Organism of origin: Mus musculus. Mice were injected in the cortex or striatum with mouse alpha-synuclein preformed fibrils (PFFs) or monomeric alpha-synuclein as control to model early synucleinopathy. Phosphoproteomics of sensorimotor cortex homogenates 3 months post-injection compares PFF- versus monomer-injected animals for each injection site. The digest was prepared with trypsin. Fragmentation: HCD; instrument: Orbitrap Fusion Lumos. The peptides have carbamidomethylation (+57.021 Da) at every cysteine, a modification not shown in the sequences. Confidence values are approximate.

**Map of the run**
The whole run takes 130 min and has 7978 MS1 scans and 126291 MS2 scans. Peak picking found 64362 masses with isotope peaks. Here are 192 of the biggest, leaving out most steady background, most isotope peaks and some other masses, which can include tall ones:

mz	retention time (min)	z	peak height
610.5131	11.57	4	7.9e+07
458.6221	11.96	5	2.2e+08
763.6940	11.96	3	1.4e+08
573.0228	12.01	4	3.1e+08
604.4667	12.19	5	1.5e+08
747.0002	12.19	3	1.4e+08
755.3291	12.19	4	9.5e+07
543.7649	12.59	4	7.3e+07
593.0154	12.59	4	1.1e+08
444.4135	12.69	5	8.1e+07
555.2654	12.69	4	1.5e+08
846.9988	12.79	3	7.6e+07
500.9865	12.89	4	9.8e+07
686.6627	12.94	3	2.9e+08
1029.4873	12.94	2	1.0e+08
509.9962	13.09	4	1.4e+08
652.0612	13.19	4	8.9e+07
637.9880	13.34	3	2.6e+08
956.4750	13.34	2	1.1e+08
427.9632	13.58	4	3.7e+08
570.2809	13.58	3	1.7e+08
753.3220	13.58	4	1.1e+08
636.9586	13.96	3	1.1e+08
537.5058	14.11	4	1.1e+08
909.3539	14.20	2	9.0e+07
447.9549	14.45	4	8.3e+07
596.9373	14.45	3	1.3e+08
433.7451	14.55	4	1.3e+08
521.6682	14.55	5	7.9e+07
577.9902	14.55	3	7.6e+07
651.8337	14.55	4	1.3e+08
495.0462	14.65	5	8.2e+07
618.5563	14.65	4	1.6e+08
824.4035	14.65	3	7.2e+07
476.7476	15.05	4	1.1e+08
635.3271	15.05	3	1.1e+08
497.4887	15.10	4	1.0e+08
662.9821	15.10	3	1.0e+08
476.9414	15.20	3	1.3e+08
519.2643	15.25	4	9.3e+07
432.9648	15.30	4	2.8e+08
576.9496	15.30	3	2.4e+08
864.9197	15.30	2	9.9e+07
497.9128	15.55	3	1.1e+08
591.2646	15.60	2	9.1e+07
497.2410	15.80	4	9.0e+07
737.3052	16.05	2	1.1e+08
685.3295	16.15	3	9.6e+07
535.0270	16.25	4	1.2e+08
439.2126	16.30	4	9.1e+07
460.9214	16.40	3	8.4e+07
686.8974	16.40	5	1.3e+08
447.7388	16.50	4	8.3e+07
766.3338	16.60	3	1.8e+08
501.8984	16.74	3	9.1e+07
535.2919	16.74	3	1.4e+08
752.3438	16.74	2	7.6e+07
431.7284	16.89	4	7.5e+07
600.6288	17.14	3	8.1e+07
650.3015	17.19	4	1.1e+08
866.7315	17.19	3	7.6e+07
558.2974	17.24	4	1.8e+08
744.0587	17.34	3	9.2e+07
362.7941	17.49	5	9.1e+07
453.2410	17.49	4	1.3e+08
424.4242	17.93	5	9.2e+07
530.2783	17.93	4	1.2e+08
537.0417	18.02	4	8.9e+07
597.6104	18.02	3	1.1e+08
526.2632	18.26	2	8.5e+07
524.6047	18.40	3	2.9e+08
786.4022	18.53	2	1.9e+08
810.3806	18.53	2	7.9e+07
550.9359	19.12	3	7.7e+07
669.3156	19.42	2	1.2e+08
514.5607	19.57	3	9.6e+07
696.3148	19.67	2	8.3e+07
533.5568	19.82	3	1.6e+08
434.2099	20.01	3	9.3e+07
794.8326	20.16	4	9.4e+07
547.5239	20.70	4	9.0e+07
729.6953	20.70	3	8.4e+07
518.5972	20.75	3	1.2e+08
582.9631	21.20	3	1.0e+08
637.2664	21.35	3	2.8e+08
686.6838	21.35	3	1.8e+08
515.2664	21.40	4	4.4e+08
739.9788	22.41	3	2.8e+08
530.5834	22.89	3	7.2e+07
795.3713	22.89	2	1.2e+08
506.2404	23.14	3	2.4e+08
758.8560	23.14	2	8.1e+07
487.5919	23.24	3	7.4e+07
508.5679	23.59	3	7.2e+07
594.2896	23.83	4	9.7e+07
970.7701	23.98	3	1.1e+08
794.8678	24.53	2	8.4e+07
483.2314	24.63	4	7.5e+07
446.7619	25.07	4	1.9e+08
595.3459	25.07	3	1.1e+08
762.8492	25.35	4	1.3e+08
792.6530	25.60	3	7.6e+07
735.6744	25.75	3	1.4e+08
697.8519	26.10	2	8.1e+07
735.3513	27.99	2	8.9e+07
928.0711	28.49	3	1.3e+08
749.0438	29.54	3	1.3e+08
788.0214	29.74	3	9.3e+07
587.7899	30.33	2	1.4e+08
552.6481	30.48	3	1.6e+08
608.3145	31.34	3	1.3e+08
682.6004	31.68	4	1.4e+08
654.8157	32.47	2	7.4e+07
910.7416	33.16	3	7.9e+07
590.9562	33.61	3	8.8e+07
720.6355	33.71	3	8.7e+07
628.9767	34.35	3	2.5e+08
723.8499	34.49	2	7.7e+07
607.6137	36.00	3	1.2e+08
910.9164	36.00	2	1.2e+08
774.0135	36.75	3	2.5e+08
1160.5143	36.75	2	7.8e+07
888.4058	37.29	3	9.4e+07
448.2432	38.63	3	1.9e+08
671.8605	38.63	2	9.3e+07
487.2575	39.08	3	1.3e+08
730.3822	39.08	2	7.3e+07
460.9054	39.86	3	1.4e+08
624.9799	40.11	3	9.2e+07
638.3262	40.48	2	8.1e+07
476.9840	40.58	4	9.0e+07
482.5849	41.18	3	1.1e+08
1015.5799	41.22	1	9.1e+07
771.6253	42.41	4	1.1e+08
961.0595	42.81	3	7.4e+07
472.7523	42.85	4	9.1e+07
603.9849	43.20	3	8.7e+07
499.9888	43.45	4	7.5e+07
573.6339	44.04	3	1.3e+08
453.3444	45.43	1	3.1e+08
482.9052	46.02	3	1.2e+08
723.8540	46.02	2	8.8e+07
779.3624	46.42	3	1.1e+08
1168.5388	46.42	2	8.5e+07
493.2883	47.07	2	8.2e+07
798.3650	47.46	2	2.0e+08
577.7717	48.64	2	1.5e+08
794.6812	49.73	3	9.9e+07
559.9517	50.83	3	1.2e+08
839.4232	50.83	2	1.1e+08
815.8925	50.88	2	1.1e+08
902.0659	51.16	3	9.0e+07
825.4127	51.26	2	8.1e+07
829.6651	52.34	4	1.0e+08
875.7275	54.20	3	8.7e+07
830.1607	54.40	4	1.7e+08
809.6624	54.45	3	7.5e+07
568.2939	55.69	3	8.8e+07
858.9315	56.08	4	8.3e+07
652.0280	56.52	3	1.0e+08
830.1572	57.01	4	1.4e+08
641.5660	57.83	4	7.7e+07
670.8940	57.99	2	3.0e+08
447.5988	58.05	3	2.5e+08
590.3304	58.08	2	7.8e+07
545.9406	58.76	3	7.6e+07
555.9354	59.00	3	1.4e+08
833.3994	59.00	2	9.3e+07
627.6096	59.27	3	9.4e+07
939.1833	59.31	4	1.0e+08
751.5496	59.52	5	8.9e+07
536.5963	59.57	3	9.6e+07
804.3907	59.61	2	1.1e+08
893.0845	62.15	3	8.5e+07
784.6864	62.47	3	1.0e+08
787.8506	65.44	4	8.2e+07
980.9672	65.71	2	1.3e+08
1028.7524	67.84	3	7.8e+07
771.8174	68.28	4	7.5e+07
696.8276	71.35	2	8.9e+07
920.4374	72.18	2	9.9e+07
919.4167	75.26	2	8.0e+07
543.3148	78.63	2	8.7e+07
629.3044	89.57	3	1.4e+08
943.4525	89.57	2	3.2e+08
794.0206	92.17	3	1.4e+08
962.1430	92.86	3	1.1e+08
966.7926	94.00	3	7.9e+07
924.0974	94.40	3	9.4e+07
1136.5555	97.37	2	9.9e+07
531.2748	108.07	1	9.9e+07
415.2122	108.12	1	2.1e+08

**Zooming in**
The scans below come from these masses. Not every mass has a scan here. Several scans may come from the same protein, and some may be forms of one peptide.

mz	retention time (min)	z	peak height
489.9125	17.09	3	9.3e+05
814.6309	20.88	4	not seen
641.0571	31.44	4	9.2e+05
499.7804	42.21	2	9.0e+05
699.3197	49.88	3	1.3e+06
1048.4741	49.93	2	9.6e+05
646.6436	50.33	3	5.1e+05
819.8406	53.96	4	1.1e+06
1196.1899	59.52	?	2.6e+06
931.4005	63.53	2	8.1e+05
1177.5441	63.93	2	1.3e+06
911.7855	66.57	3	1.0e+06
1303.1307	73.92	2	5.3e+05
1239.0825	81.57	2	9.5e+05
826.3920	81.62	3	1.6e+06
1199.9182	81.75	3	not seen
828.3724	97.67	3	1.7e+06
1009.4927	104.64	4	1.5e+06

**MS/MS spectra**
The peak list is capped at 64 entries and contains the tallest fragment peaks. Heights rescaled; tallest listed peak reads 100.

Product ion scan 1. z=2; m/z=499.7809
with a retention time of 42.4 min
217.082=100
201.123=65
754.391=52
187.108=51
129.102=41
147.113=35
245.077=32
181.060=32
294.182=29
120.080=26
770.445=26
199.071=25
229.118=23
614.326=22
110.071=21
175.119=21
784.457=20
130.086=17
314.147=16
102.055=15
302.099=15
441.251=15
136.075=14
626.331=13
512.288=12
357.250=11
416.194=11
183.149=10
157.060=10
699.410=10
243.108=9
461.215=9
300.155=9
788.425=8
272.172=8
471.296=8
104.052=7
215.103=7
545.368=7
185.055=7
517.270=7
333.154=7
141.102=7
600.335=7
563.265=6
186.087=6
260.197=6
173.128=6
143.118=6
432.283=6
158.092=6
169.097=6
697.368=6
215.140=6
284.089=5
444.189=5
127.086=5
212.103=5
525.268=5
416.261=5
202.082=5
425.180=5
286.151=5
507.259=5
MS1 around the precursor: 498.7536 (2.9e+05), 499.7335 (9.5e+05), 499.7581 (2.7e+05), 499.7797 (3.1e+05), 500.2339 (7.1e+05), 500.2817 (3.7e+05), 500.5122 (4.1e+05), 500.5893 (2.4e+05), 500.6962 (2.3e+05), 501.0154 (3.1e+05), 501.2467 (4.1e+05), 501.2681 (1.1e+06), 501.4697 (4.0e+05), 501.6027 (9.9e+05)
Proposed sequence: DLAVENPIK
P(correct): 0.99
Source protein: Mitochondrial chaperone BCS1 (Bcs1l, Q9CZP5)
Fragment annotation: E immonium (102.055); y1-H2O (129.102); y1-NH3 (130.086); y1 (147.113); a2 (201.123); b2 (229.118); y2 (260.197); b3 (300.155); y3 (357.250); y4 (471.296); y5 (600.335); y6 (699.410); y7 (770.445)
Looks chimeric with: DEGANAFFK (2+, m/z 499.73): b2 (245.077); y2 (294.182); b3 (302.099); y3 (441.251); y4 (512.288); y5 (626.331); y6 (697.368); y7 (754.391)

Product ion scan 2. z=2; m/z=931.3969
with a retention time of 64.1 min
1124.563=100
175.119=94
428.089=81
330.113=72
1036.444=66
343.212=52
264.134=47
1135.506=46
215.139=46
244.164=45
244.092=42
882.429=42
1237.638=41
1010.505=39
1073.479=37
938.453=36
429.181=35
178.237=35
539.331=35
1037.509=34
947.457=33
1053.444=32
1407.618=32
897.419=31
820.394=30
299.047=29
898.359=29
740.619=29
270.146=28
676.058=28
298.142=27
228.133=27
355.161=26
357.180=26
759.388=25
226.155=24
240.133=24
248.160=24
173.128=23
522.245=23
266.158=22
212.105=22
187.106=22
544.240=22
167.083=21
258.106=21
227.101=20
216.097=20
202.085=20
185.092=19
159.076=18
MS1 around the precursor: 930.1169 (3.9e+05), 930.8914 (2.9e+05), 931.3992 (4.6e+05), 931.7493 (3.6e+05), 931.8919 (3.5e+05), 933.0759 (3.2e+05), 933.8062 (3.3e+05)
Proposed sequence: S[Phospho]MEVLSVTDGGS[Phospho]PVPAR
P(correct): 0.95
Next best: S[Phospho]MEVLSVT[Phospho]DGGSPVPAR (confidence 0.05)
The peaks do not settle the modification site.
Source protein: Serine/threonine-protein kinase BRSK2 (Brsk2, Q69Z98)
Fragment annotation (first sequence): y1 (175.119); b2 (299.047); b3-H3PO4 (330.113); y3 (343.212); b3 (428.089); b4-H3PO4 (429.181); y5 (539.331); y10 (1036.444); y12-H3PO4 (1124.563); y11 (1135.506)

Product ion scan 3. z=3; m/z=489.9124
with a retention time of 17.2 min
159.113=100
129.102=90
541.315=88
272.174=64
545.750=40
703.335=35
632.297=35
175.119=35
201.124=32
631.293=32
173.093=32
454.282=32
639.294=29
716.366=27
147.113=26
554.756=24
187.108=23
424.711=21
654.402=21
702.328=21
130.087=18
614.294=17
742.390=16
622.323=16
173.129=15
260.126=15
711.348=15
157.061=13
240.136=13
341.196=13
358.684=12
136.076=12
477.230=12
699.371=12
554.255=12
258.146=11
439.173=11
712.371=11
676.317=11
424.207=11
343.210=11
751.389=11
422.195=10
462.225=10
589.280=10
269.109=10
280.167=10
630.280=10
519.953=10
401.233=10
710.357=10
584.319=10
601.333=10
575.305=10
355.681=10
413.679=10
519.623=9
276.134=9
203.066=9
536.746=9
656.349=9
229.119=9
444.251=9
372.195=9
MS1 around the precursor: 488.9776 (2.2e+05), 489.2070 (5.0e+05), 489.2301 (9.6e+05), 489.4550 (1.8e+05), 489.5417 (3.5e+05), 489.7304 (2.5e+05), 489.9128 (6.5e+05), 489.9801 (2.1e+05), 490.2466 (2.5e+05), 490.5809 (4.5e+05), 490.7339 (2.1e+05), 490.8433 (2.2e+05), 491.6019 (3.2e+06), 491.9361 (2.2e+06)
Proposed sequence: KKEQSDISIS[Phospho]PR
P(correct): 0.99
Source protein: Arginine/serine-rich coiled-coil protein 2 (Rsrc2, S4R2L4)
Fragment annotation: b2^2+ (129.102); y1 (175.119); y2 (272.174); y3-H3PO4 (341.196); b6^2+ (358.684); y3 (439.173); y4-H3PO4 (454.282); y5-H3PO4 (541.315); b5 (601.333); y5 (639.294); y6-H3PO4 (654.402); b6 (716.366)

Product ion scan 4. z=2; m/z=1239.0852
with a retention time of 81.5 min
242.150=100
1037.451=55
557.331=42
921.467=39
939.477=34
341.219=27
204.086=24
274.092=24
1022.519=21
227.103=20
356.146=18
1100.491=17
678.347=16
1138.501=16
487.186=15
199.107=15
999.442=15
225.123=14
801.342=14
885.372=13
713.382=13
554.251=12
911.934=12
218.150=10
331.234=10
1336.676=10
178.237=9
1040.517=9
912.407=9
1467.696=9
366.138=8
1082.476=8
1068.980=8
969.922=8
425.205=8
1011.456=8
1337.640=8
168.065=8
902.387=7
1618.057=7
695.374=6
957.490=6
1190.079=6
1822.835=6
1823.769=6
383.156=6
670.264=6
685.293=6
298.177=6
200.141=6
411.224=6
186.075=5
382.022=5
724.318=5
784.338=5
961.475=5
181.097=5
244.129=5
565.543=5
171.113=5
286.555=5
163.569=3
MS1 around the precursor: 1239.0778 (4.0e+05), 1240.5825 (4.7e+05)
Proposed sequence: LQVPTPEEMSNLTPESS[Phospho]PELAK
P(correct): 0.85
Source protein: Serine/threonine-protein kinase BRSK2 (Brsk2, Q69Z98)
Fragment annotation: int(PT-CO) (171.113); int(PT-H2O) (181.097); int(PT) (199.107); y2-H2O (200.141); y2 (218.150); b2-NH3 (225.123); int(PE) (227.103); b2 (242.150); int(VPT) (298.177); y3 (331.234); b3 (341.219); int(PEE) (356.146); int(PELA) (411.224); int(PTPE) (425.205); int(PEEM) (487.186); y5 (557.331); y7-H3PO4 (713.382); y9-H3PO4 (939.477); y17^2+ (969.922); y9 (1037.451); y10-H3PO4 (1040.517); y19^2+ (1068.980); y10 (1138.501); prec-H3PO4^2+ (1190.079); b17-H3PO4 (1822.835); y16-H2O (1823.769)

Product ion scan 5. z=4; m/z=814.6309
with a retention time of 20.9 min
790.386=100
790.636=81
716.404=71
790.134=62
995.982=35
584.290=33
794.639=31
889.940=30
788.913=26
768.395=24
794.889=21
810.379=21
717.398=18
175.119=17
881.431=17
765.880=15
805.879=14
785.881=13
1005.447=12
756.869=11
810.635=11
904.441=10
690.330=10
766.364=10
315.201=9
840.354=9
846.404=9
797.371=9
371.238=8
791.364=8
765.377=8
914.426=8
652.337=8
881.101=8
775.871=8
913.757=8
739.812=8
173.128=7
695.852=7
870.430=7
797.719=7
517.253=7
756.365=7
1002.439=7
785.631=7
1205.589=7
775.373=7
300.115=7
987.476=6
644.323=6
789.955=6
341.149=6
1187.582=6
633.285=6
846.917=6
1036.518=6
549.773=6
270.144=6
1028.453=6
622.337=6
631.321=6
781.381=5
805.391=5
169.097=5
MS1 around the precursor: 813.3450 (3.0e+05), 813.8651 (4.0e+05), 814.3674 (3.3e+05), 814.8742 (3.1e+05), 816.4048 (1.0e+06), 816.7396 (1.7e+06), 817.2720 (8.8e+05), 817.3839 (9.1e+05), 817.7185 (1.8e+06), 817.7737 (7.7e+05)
Proposed sequence: SLCRPGPSSRS[Phospho]PDSDSVSPGPQRPPPSSQR
P(correct): 0.85
Source protein: Zinc finger RNA binding protein 2 (Zfr2, E9Q5M4)
Fragment annotation: a2 (173.128); y1 (175.119); b4 (517.253); b10^2+ (549.773); b11-H3PO4^2+ (584.290); b11^2+ (633.285); y12^2+ (652.337); b13-H3PO4^2+ (690.330); y13^2+ (695.852); b7 (768.395); y15^2+ (788.913); prec-H3PO4^4+ (790.134); prec-H3PO4^4+ M+1 (790.386); prec-H3PO4^4+ M+2 (790.636); b15-H3PO4^2+ (791.364); prec-NH3^4+ (810.379); prec-NH3^4+ M+1 (810.635); b15^2+ (840.354); y17-NH3^2+ (881.431); y17^2+ (889.940); y26^3+ (913.757); y19-NH3^2+ (987.476); y19^2+ (995.982)

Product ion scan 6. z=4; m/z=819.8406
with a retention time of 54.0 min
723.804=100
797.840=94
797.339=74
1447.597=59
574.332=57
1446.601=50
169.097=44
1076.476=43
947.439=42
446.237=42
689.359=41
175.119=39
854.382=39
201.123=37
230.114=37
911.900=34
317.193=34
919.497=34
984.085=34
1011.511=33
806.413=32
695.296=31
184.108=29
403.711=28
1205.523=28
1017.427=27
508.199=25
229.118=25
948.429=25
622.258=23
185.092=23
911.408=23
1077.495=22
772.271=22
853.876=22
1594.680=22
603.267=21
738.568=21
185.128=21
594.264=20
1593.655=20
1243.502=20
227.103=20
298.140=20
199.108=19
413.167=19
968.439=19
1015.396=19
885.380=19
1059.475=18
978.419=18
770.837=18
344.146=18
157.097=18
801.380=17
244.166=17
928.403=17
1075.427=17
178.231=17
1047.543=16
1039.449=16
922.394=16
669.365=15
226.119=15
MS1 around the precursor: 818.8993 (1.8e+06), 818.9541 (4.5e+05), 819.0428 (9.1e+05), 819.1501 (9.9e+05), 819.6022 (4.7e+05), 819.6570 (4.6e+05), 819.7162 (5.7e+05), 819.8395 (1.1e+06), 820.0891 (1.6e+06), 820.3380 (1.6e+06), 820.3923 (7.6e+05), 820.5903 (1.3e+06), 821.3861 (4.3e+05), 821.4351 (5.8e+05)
Proposed sequence: GATPAEDDEDKDIDLFGS[Phospho]DEEEEDKEAAR
P(correct): 0.99
Source protein: Isoform 3 of Elongation factor 1-delta (Eef1d, P57776-3) (or a close relative)
Fragment annotation: int(PA) (169.097); y1 (175.119); int(TP) (199.108); int(DI-CO) (201.123); int(DI) (229.118); b3 (230.114); int(PAE) (298.140); y3 (317.193); int(DID) (344.146); int(PAED) (413.167); y4 (446.237); y5 (574.332); y10-H2O^2+ (594.264); y10^2+ (603.267); y6 (689.359); y12-H3PO4^2+ (695.296); y13-H3PO4^2+ (723.804); y14-H3PO4^2+ (797.339); y14-H3PO4^2+ M+1 (797.840); y7-NH3 (801.380); y15-H3PO4^2+ (853.876); y15-H3PO4^2+ M+1 (854.382); y8 (947.439); y9 (1076.476); y10 (1205.523); y13-H3PO4 (1446.601); y13-H3PO4 M+1 (1447.597); y14-H3PO4 (1593.655)

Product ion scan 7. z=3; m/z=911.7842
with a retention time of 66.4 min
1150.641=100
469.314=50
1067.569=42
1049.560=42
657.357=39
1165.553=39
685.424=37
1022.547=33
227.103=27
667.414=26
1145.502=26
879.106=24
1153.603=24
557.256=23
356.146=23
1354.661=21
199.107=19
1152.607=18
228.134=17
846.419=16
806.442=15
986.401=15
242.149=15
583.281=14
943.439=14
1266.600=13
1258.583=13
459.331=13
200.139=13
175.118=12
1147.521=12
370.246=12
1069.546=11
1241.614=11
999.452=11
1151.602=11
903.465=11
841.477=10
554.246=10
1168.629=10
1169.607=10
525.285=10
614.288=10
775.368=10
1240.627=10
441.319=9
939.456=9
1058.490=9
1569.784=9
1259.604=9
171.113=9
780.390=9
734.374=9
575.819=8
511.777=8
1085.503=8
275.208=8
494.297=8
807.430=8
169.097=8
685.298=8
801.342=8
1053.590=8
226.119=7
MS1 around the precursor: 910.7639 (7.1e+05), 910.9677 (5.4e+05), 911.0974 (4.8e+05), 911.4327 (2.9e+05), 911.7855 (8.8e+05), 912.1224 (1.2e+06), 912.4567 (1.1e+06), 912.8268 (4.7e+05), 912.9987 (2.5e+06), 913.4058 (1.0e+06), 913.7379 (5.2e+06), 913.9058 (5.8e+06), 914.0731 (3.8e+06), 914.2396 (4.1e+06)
Proposed sequence: KLQVPTPEEMSNLTPESS[Phospho]PELAKK
P(correct): 0.85
Next best: KLQVPTPEEMSNLTPES[Phospho]SPELAKK (confidence 0.15)
The peaks do not settle the modification site.
Source protein: Serine/threonine-protein kinase BRSK2 (Brsk2, Q69Z98)
Fragment annotation (first sequence): y2 (275.208); int(PEE) (356.146); b3 (370.246); y4-H2O (441.319); y4 (459.331); b4 (469.314); b9^2+ (511.777); int(PTPEE) (554.246); y10^2+ (583.281); b6 (667.414); y6 (685.424); b13^2+ (734.374); y8-H3PO4 (841.477); y8 (939.456); b9 (1022.547); y10-H3PO4 (1067.569); b10 (1153.603); y10 (1165.553); y11-H3PO4 (1168.629); b11 (1240.627); y11 (1266.600); b12 (1354.661)

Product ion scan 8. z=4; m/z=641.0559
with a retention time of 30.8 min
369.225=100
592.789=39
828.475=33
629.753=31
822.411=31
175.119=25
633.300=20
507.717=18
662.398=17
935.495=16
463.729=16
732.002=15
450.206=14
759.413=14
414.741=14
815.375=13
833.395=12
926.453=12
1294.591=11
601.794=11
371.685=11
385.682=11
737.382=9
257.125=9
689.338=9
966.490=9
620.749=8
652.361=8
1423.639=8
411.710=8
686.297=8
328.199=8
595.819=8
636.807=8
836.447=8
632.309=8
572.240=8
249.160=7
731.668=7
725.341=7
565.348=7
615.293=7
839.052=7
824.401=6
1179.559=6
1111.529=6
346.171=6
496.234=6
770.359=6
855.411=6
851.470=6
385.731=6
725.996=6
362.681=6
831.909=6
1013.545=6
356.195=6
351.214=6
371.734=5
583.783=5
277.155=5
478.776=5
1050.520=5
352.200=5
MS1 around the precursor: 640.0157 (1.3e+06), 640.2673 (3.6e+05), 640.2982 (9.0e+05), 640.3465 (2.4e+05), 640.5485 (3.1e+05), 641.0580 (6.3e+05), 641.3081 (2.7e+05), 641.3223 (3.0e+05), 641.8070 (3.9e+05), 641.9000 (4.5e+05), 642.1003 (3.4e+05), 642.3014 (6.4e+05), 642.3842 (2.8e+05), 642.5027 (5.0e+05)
Proposed sequence: ERYPSHEDEDLPPRNEIDPPR
P(correct): 0.90
Source protein: Serine/threonine-protein kinase BRSK2 (Brsk2, Q69Z98)
Fragment annotation: y1 (175.119); y3-H2O (351.214); y3-NH3 (352.200); y3 (369.225); b6^2+ (385.682); y7-H2O^2+ (411.710); b7^2+ (450.206); b8^2+ (507.717); b9^2+ (572.240); y10^2+ (595.819); b5-H2O (615.293); b10-H2O^2+ (620.749); b10^2+ (629.753); b5 (633.300); y11^2+ (652.361); b11^2+ (686.297); b18^3+ (731.668); b18^3+ M+1 (732.002); b6 (770.359); y7-H2O (822.411); y14^2+ (831.909)

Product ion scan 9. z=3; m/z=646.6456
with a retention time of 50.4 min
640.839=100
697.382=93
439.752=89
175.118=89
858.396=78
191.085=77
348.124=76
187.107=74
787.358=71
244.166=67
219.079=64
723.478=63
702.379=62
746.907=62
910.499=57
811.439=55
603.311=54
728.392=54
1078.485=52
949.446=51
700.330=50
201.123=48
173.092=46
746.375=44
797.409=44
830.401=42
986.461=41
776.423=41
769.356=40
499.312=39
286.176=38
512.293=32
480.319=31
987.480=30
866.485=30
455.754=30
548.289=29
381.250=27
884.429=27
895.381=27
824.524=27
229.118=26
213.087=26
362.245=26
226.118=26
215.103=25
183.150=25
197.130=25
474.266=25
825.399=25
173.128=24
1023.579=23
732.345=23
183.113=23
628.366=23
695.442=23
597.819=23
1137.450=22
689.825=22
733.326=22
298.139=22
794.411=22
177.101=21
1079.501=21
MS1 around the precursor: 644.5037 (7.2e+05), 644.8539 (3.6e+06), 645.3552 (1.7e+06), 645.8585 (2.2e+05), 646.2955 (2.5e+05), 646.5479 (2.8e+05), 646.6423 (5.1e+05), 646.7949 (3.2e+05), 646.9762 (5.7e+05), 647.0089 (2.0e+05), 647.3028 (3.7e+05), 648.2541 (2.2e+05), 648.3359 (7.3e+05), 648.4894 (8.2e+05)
Proposed sequence: SMEVLSVTDGGS[Phospho]PVPARR
P(correct): 0.85
Next best: SMEVLS[Phospho]VTDGGSPVPARR (confidence 0.15)
The peaks do not settle the modification site.
Source protein: Serine/threonine-protein kinase BRSK2 (Brsk2, Q69Z98)
Fragment annotation (first sequence): y1 (175.118); a2 (191.085); b2 (219.079); b3 (348.124); y9-H3PO4^2+ (439.752); y4 (499.312); y13-H3PO4^2+ (640.839); y13^2+ (689.825); y6 (695.442); y14-H3PO4^2+ (697.382); b7 (746.375); y15-H3PO4^2+ (746.907); y16-H3PO4^2+ (811.439)

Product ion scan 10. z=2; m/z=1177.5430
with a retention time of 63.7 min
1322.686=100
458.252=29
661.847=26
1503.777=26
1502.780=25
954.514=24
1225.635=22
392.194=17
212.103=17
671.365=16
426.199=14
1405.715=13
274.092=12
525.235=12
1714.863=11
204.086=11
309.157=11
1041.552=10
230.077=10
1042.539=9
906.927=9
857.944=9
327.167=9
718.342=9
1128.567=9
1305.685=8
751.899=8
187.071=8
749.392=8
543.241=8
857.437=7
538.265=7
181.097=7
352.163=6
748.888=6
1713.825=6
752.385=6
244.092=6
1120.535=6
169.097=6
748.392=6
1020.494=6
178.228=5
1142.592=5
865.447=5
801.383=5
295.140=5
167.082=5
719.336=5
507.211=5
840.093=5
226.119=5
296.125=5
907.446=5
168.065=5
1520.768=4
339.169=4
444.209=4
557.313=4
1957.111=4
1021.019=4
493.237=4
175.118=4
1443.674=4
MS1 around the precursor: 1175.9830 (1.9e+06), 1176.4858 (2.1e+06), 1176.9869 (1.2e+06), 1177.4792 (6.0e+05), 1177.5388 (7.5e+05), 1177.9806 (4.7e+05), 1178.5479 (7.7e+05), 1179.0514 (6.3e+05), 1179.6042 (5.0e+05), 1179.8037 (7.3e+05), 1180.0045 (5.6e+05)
Proposed sequence: ESPAGTPNPT[Phospho]PPSSPSVGGVPWR
P(correct): 0.99
Source protein: Serine/threonine-protein kinase BRSK2 (Brsk2, Q69Z98)
Fragment annotation: int(PA) (169.097); y1 (175.118); int(PN) (212.103); int(PAG) (226.119); b3-H2O (296.125); int(PNP) (309.157); int(PAGT) (327.167); y3 (458.252); b6-H2O (525.235); int(PAGTPN) (538.265); b6 (543.241); y4 (557.313); y13^2+ (661.847); y6 (671.365); y15-H3PO4^2+ (751.899); y17-H3PO4^2+ (857.437); y17-H3PO4^2+ M+1 (857.944); y9 (954.514); y10 (1041.552); y11 (1128.567); y12 (1225.635); y13 (1322.686); y14-H3PO4 (1405.715); y15-H3PO4 (1502.780); y15-H3PO4 M+1 (1503.777)

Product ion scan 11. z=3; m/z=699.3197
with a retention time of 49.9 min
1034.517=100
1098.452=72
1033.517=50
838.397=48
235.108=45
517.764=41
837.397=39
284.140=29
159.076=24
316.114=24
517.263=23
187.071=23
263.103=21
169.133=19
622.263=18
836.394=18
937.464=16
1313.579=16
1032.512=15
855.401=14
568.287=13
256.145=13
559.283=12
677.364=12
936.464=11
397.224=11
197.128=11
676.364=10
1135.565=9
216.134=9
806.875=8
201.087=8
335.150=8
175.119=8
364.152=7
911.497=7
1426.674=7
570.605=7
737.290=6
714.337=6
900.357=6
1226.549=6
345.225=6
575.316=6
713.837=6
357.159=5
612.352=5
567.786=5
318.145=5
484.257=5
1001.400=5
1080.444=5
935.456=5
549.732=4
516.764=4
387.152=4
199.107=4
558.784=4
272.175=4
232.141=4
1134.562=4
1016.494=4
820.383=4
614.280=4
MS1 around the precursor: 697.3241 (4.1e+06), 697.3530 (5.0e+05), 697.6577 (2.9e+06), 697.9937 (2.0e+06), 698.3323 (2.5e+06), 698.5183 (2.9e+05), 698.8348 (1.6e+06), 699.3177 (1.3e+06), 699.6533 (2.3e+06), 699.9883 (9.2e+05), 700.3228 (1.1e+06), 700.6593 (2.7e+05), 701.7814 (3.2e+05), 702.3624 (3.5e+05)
Proposed sequence: DAEAPWLSKPTYDSAECR
P(correct): 0.99
Source protein: Isoform 3 of Elongation factor 1-delta (Eef1d, P57776-3) (or a close relative)
Fragment annotation: a2 (159.076); y1 (175.119); b2 (187.071); b3 (316.114); y2 (335.150); b4 (387.152); int(PWL) (397.224); int(PWLS) (484.257); y9^2+ (549.732); int(PWLSK) (612.352); y5 (622.263); y12^2+ (713.837); y12^2+ M+1 (714.337); y6 (737.290); y13^2+ (806.875); y14^2+ (855.401); y7 (900.357); y8 (1001.400); y9-H2O (1080.444); y9 (1098.452); y10 (1226.549); y11 (1313.579); y12 (1426.674)
Looks chimeric with: DFTPVCTTELGR (2+, m/z 698.33): y2 (232.141); b2 (263.103); y3 (345.225); b3 (364.152); y5 (575.316); y6 (676.364); y7 (836.394); y9 (1032.512)

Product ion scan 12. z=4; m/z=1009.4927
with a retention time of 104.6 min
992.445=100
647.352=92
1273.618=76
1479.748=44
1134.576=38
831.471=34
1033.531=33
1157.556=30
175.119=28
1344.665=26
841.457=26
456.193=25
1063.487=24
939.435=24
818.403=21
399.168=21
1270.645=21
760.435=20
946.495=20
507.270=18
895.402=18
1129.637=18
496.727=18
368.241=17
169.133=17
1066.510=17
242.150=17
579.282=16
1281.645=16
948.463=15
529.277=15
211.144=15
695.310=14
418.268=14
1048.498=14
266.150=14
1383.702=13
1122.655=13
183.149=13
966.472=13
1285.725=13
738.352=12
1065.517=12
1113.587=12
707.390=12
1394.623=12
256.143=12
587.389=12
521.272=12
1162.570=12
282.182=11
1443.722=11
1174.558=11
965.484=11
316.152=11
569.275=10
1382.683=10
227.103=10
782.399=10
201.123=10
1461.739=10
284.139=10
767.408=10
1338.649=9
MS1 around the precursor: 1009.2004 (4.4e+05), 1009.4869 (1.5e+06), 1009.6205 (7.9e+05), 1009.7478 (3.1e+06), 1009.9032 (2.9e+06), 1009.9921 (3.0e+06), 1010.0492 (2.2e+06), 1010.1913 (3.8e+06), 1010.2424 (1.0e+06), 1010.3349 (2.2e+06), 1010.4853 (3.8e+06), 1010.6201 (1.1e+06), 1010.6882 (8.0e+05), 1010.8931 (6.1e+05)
Proposed sequence: LQAPS[Phospho]PPPAPVGSDPWGGPVLGPWDPTFTSDALPFLDR
P(correct): 0.90
Source protein: Zinc finger RNA binding protein 2 (Zfr2, E9Q5M4)
Fragment annotation: y1 (175.119); b2 (242.150); int(PPA) (266.150); int(ALP) (282.182); int(DPW) (399.168); y5 (647.352); y6 (760.435); y7 (831.471); b9-H3PO4 (841.457); b9 (939.435); y8 (946.495); y9 (1033.531); y10 (1134.576); b12-H2O (1174.558); y11 (1281.645); y12 (1382.683); b14 (1394.623); y13-H2O (1461.739); y13 (1479.748)

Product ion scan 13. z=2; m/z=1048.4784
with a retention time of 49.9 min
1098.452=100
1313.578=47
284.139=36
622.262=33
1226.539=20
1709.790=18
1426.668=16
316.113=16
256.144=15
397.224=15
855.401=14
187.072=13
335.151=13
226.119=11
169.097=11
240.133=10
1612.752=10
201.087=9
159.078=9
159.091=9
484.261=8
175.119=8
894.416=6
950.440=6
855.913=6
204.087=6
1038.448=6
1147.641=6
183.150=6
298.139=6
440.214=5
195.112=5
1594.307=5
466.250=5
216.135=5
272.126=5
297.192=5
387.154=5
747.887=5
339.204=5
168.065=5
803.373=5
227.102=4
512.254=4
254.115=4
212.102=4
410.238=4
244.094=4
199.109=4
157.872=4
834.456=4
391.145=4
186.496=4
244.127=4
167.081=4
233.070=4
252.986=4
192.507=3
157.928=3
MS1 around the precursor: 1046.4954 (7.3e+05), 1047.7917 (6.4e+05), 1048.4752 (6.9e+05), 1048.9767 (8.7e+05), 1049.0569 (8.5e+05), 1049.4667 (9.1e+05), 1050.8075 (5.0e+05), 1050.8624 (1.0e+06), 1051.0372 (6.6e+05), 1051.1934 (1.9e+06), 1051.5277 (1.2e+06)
The same neutral mass as scan 11, at another charge and at about the same time. Recurring here: scan 11's y1, y2, y5, y9, y10, y11, y12 and y14^2+.
Proposed sequence: DAEAPWLSKPTYDSAECR
P(correct): 0.99
Source protein: Isoform 3 of Elongation factor 1-delta (Eef1d, P57776-3) (or a close relative)
Fragment annotation: a2 (159.078); W immonium (159.091); int(AP) (169.097); y1 (175.119); b2 (187.072); int(PT) (199.109); int(AE) (201.087); int(SK) (216.135); int(AEA-H2O) (254.115); int(PW-CO) (256.144); int(AEA) (272.126); int(PW) (284.139); int(EAP) (298.139); b3 (316.113); y2 (335.151); b4 (387.154); int(PWL) (397.224); y5 (622.262); y14^2+ (855.401); y9 (1098.452); y10 (1226.539); y11 (1313.578); y12 (1426.668); y13 (1612.752); y14 (1709.790)

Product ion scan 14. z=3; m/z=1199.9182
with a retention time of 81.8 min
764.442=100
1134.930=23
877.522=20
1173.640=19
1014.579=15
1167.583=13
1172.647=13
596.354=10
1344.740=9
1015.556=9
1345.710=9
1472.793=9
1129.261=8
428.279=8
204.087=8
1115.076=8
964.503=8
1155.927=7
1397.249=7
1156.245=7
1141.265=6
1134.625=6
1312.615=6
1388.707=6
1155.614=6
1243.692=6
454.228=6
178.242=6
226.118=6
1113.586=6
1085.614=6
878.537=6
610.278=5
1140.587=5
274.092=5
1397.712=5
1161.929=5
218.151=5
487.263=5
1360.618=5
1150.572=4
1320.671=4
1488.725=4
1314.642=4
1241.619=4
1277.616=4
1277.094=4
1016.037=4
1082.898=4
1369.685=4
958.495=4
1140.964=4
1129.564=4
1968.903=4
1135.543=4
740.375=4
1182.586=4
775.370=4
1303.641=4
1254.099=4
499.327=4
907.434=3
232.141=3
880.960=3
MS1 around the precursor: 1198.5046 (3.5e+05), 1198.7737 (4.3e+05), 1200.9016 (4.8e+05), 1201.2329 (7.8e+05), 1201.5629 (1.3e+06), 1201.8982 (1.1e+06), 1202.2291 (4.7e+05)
Proposed sequence: S[Phospho]SPQLDPLRKS[Phospho]PTMEQAVQTASAHLPAPAPVGR
P(correct): 0.50
Next best: SS[Phospho]PQLDPLRKS[Phospho]PTMEQAVQTASAHLPAPAPVGR (confidence 0.35)
The peaks do not settle the modification site.
Source protein: Protein LSM14 homolog A (Lsm14a, Q8K2F8)
Fragment annotation (first sequence): int(PQ) (226.118); y2 (232.141); int(PQLD) (454.228); y6 (596.354); b6-H3PO4 (610.278); y8 (764.442); y9 (877.522); y10 (1014.579); y20^2+ (1016.037); y11 (1085.614); y22^2+ (1115.076); y12-NH3 (1155.614); y12 (1172.647); y13 (1243.692); y24-NH3^2+ (1254.099); y14 (1344.740); y26-NH3^2+ (1388.707); y15 (1472.793)

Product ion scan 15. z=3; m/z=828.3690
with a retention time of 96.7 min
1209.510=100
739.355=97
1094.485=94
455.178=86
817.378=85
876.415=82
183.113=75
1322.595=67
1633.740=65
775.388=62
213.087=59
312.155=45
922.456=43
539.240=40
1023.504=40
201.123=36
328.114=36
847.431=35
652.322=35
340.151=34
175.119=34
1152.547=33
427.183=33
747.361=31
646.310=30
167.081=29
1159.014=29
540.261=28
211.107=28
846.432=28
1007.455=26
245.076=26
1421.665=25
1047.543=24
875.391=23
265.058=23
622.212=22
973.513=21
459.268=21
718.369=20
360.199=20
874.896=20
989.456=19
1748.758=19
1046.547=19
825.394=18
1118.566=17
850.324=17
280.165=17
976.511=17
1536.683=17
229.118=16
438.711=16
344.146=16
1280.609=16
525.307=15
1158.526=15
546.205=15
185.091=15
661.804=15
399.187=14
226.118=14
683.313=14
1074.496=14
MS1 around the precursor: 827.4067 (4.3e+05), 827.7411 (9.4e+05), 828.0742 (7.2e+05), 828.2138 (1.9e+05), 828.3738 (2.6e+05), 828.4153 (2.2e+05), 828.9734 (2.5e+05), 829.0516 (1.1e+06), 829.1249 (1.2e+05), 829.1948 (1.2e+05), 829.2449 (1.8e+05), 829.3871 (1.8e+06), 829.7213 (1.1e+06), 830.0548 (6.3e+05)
Proposed sequence: PS[Phospho]LEDIDPDVLDSMHSLGCFR
P(correct): 0.90
Source protein: Serine/threonine-protein kinase BRSK2 (Brsk2, Q69Z98)
Fragment annotation: b2-H3PO4 (167.081); y1 (175.119); int(SL-H2O) (183.113); int(DP-CO) (185.091); int(SL) (201.123); int(DP) (213.087); int(DI) (229.118); int(ED) (245.076); b2 (265.058); b3-H3PO4 (280.165); int(PDV) (312.155); int(DPD) (328.114); int(DID) (344.146); int(DPDV) (427.183); y7^2+ (438.711); y4 (539.240); b5 (622.212); y5 (652.322); y11^2+ (661.804); y6 (739.355); y14^2+ (817.378); b7 (850.324); y15^2+ (874.896); y15^2+ M+1 (875.391); y7 (876.415); y8-H2O (989.456); y8 (1007.455); y9 (1094.485); y10 (1209.510); y11 (1322.595); y12 (1421.665); y13 (1536.683); y14 (1633.740); y15 (1748.758)

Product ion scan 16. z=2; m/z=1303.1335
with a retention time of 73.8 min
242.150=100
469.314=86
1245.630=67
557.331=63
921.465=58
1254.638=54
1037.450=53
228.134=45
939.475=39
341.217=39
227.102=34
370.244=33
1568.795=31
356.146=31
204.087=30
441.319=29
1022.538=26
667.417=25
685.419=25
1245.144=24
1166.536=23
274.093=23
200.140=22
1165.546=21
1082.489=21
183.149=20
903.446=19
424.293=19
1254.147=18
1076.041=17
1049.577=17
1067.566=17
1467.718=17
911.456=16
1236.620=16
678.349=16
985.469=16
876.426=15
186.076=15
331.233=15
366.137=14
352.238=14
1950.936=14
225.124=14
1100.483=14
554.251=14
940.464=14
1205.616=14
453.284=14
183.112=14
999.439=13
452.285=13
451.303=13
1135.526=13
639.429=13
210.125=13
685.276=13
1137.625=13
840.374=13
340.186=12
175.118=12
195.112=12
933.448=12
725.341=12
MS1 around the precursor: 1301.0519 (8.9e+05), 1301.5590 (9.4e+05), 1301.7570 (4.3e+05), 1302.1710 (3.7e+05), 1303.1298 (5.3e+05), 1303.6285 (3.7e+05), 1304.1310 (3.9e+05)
Relative to scan 7, the neutral mass is about 128.08 Da lighter. Recurring here: scan 7's b3, b4, b6 and b9.
Proposed sequence: KLQVPTPEEMSNLTPESS[Phospho]PELAK
P(correct): 0.80
Next best: KLQVPTPEEMSNLTPES[Phospho]SPELAK (confidence 0.10)
The peaks do not settle the modification site.
Source protein: Serine/threonine-protein kinase BRSK2 (Brsk2, Q69Z98)
Fragment annotation (first sequence): y2-H2O (200.140); y3 (331.233); int(PEL) (340.186); int(LQV) (341.217); b3-H2O (352.238); int(PEE) (356.146); b3 (370.244); a4 (441.319); b4-H2O (451.303); b4-NH3 (452.285); b4 (469.314); y5 (557.331); b6 (667.417); y9-H3PO4 (939.475); b9 (1022.538); y9 (1037.450); prec-H3PO4^2+ (1254.147); b14 (1568.795); b18-H3PO4 (1950.936)

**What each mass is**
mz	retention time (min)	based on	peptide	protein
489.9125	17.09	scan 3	KKEQSDISIS[Phospho]PR	Rsrc2
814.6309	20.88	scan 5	SLCRPGPSSRS[Phospho]PDSDSVSPGPQRPPPSSQR	Zfr2
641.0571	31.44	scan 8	ERYPSHEDEDLPPRNEIDPPR	Brsk2
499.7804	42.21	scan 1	DLAVENPIK	Bcs1l
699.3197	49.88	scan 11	DAEAPWLSKPTYDSAECR	Eef1d (or a close relative)
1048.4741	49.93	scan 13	DAEAPWLSKPTYDSAECR	Eef1d (or a close relative)
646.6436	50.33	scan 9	SMEVLSVTDGGS[Phospho]PVPARR (site uncertain)	Brsk2
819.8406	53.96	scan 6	GATPAEDDEDKDIDLFGS[Phospho]DEEEEDKEAAR	Eef1d (or a close relative)
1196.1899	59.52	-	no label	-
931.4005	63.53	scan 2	S[Phospho]MEVLSVTDGGS[Phospho]PVPAR (site uncertain)	Brsk2
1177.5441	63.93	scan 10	ESPAGTPNPT[Phospho]PPSSPSVGGVPWR	Brsk2
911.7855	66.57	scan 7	KLQVPTPEEMSNLTPESS[Phospho]PELAKK (site uncertain)	Brsk2
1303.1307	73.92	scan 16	KLQVPTPEEMSNLTPESS[Phospho]PELAK (site uncertain)	Brsk2
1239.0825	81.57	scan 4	LQVPTPEEMSNLTPESS[Phospho]PELAK	Brsk2
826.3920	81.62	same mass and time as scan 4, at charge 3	LQVPTPEEMSNLTPESS[Phospho]PELAK	Brsk2
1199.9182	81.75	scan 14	S[Phospho]SPQLDPLRKS[Phospho]PTMEQAVQTASAHLPAPAPVGR (site uncertain)	Lsm14a
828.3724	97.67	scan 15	PS[Phospho]LEDIDPDVLDSMHSLGCFR	Brsk2
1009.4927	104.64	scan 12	LQAPS[Phospho]PPPAPVGSDPWGGPVLGPWDPTFTSDALPFLDR	Zfr2

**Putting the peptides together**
- Scans 2, 4, 7, 8, 9, 10, 15 and 16: 8 peptides of Serine/threonine-protein kinase BRSK2 (Brsk2, Q69Z98). These scans cover residues 294-314, 343-363, 383-400, 455-477 and 497-520 of its 735 residues.
- Scans 5 and 12: 2 peptides of Zinc finger RNA binding protein 2 (Zfr2, E9Q5M4). These scans cover residues 120-149 and 154-191 of its 874 residues.
- Scans 6, 11 and 13: 2 peptides of Isoform 3 of Elongation factor 1-delta (Eef1d, P57776-3). These scans cover residues 324-341 and 524-552 of its 660 residues. Each could also come from a close relative.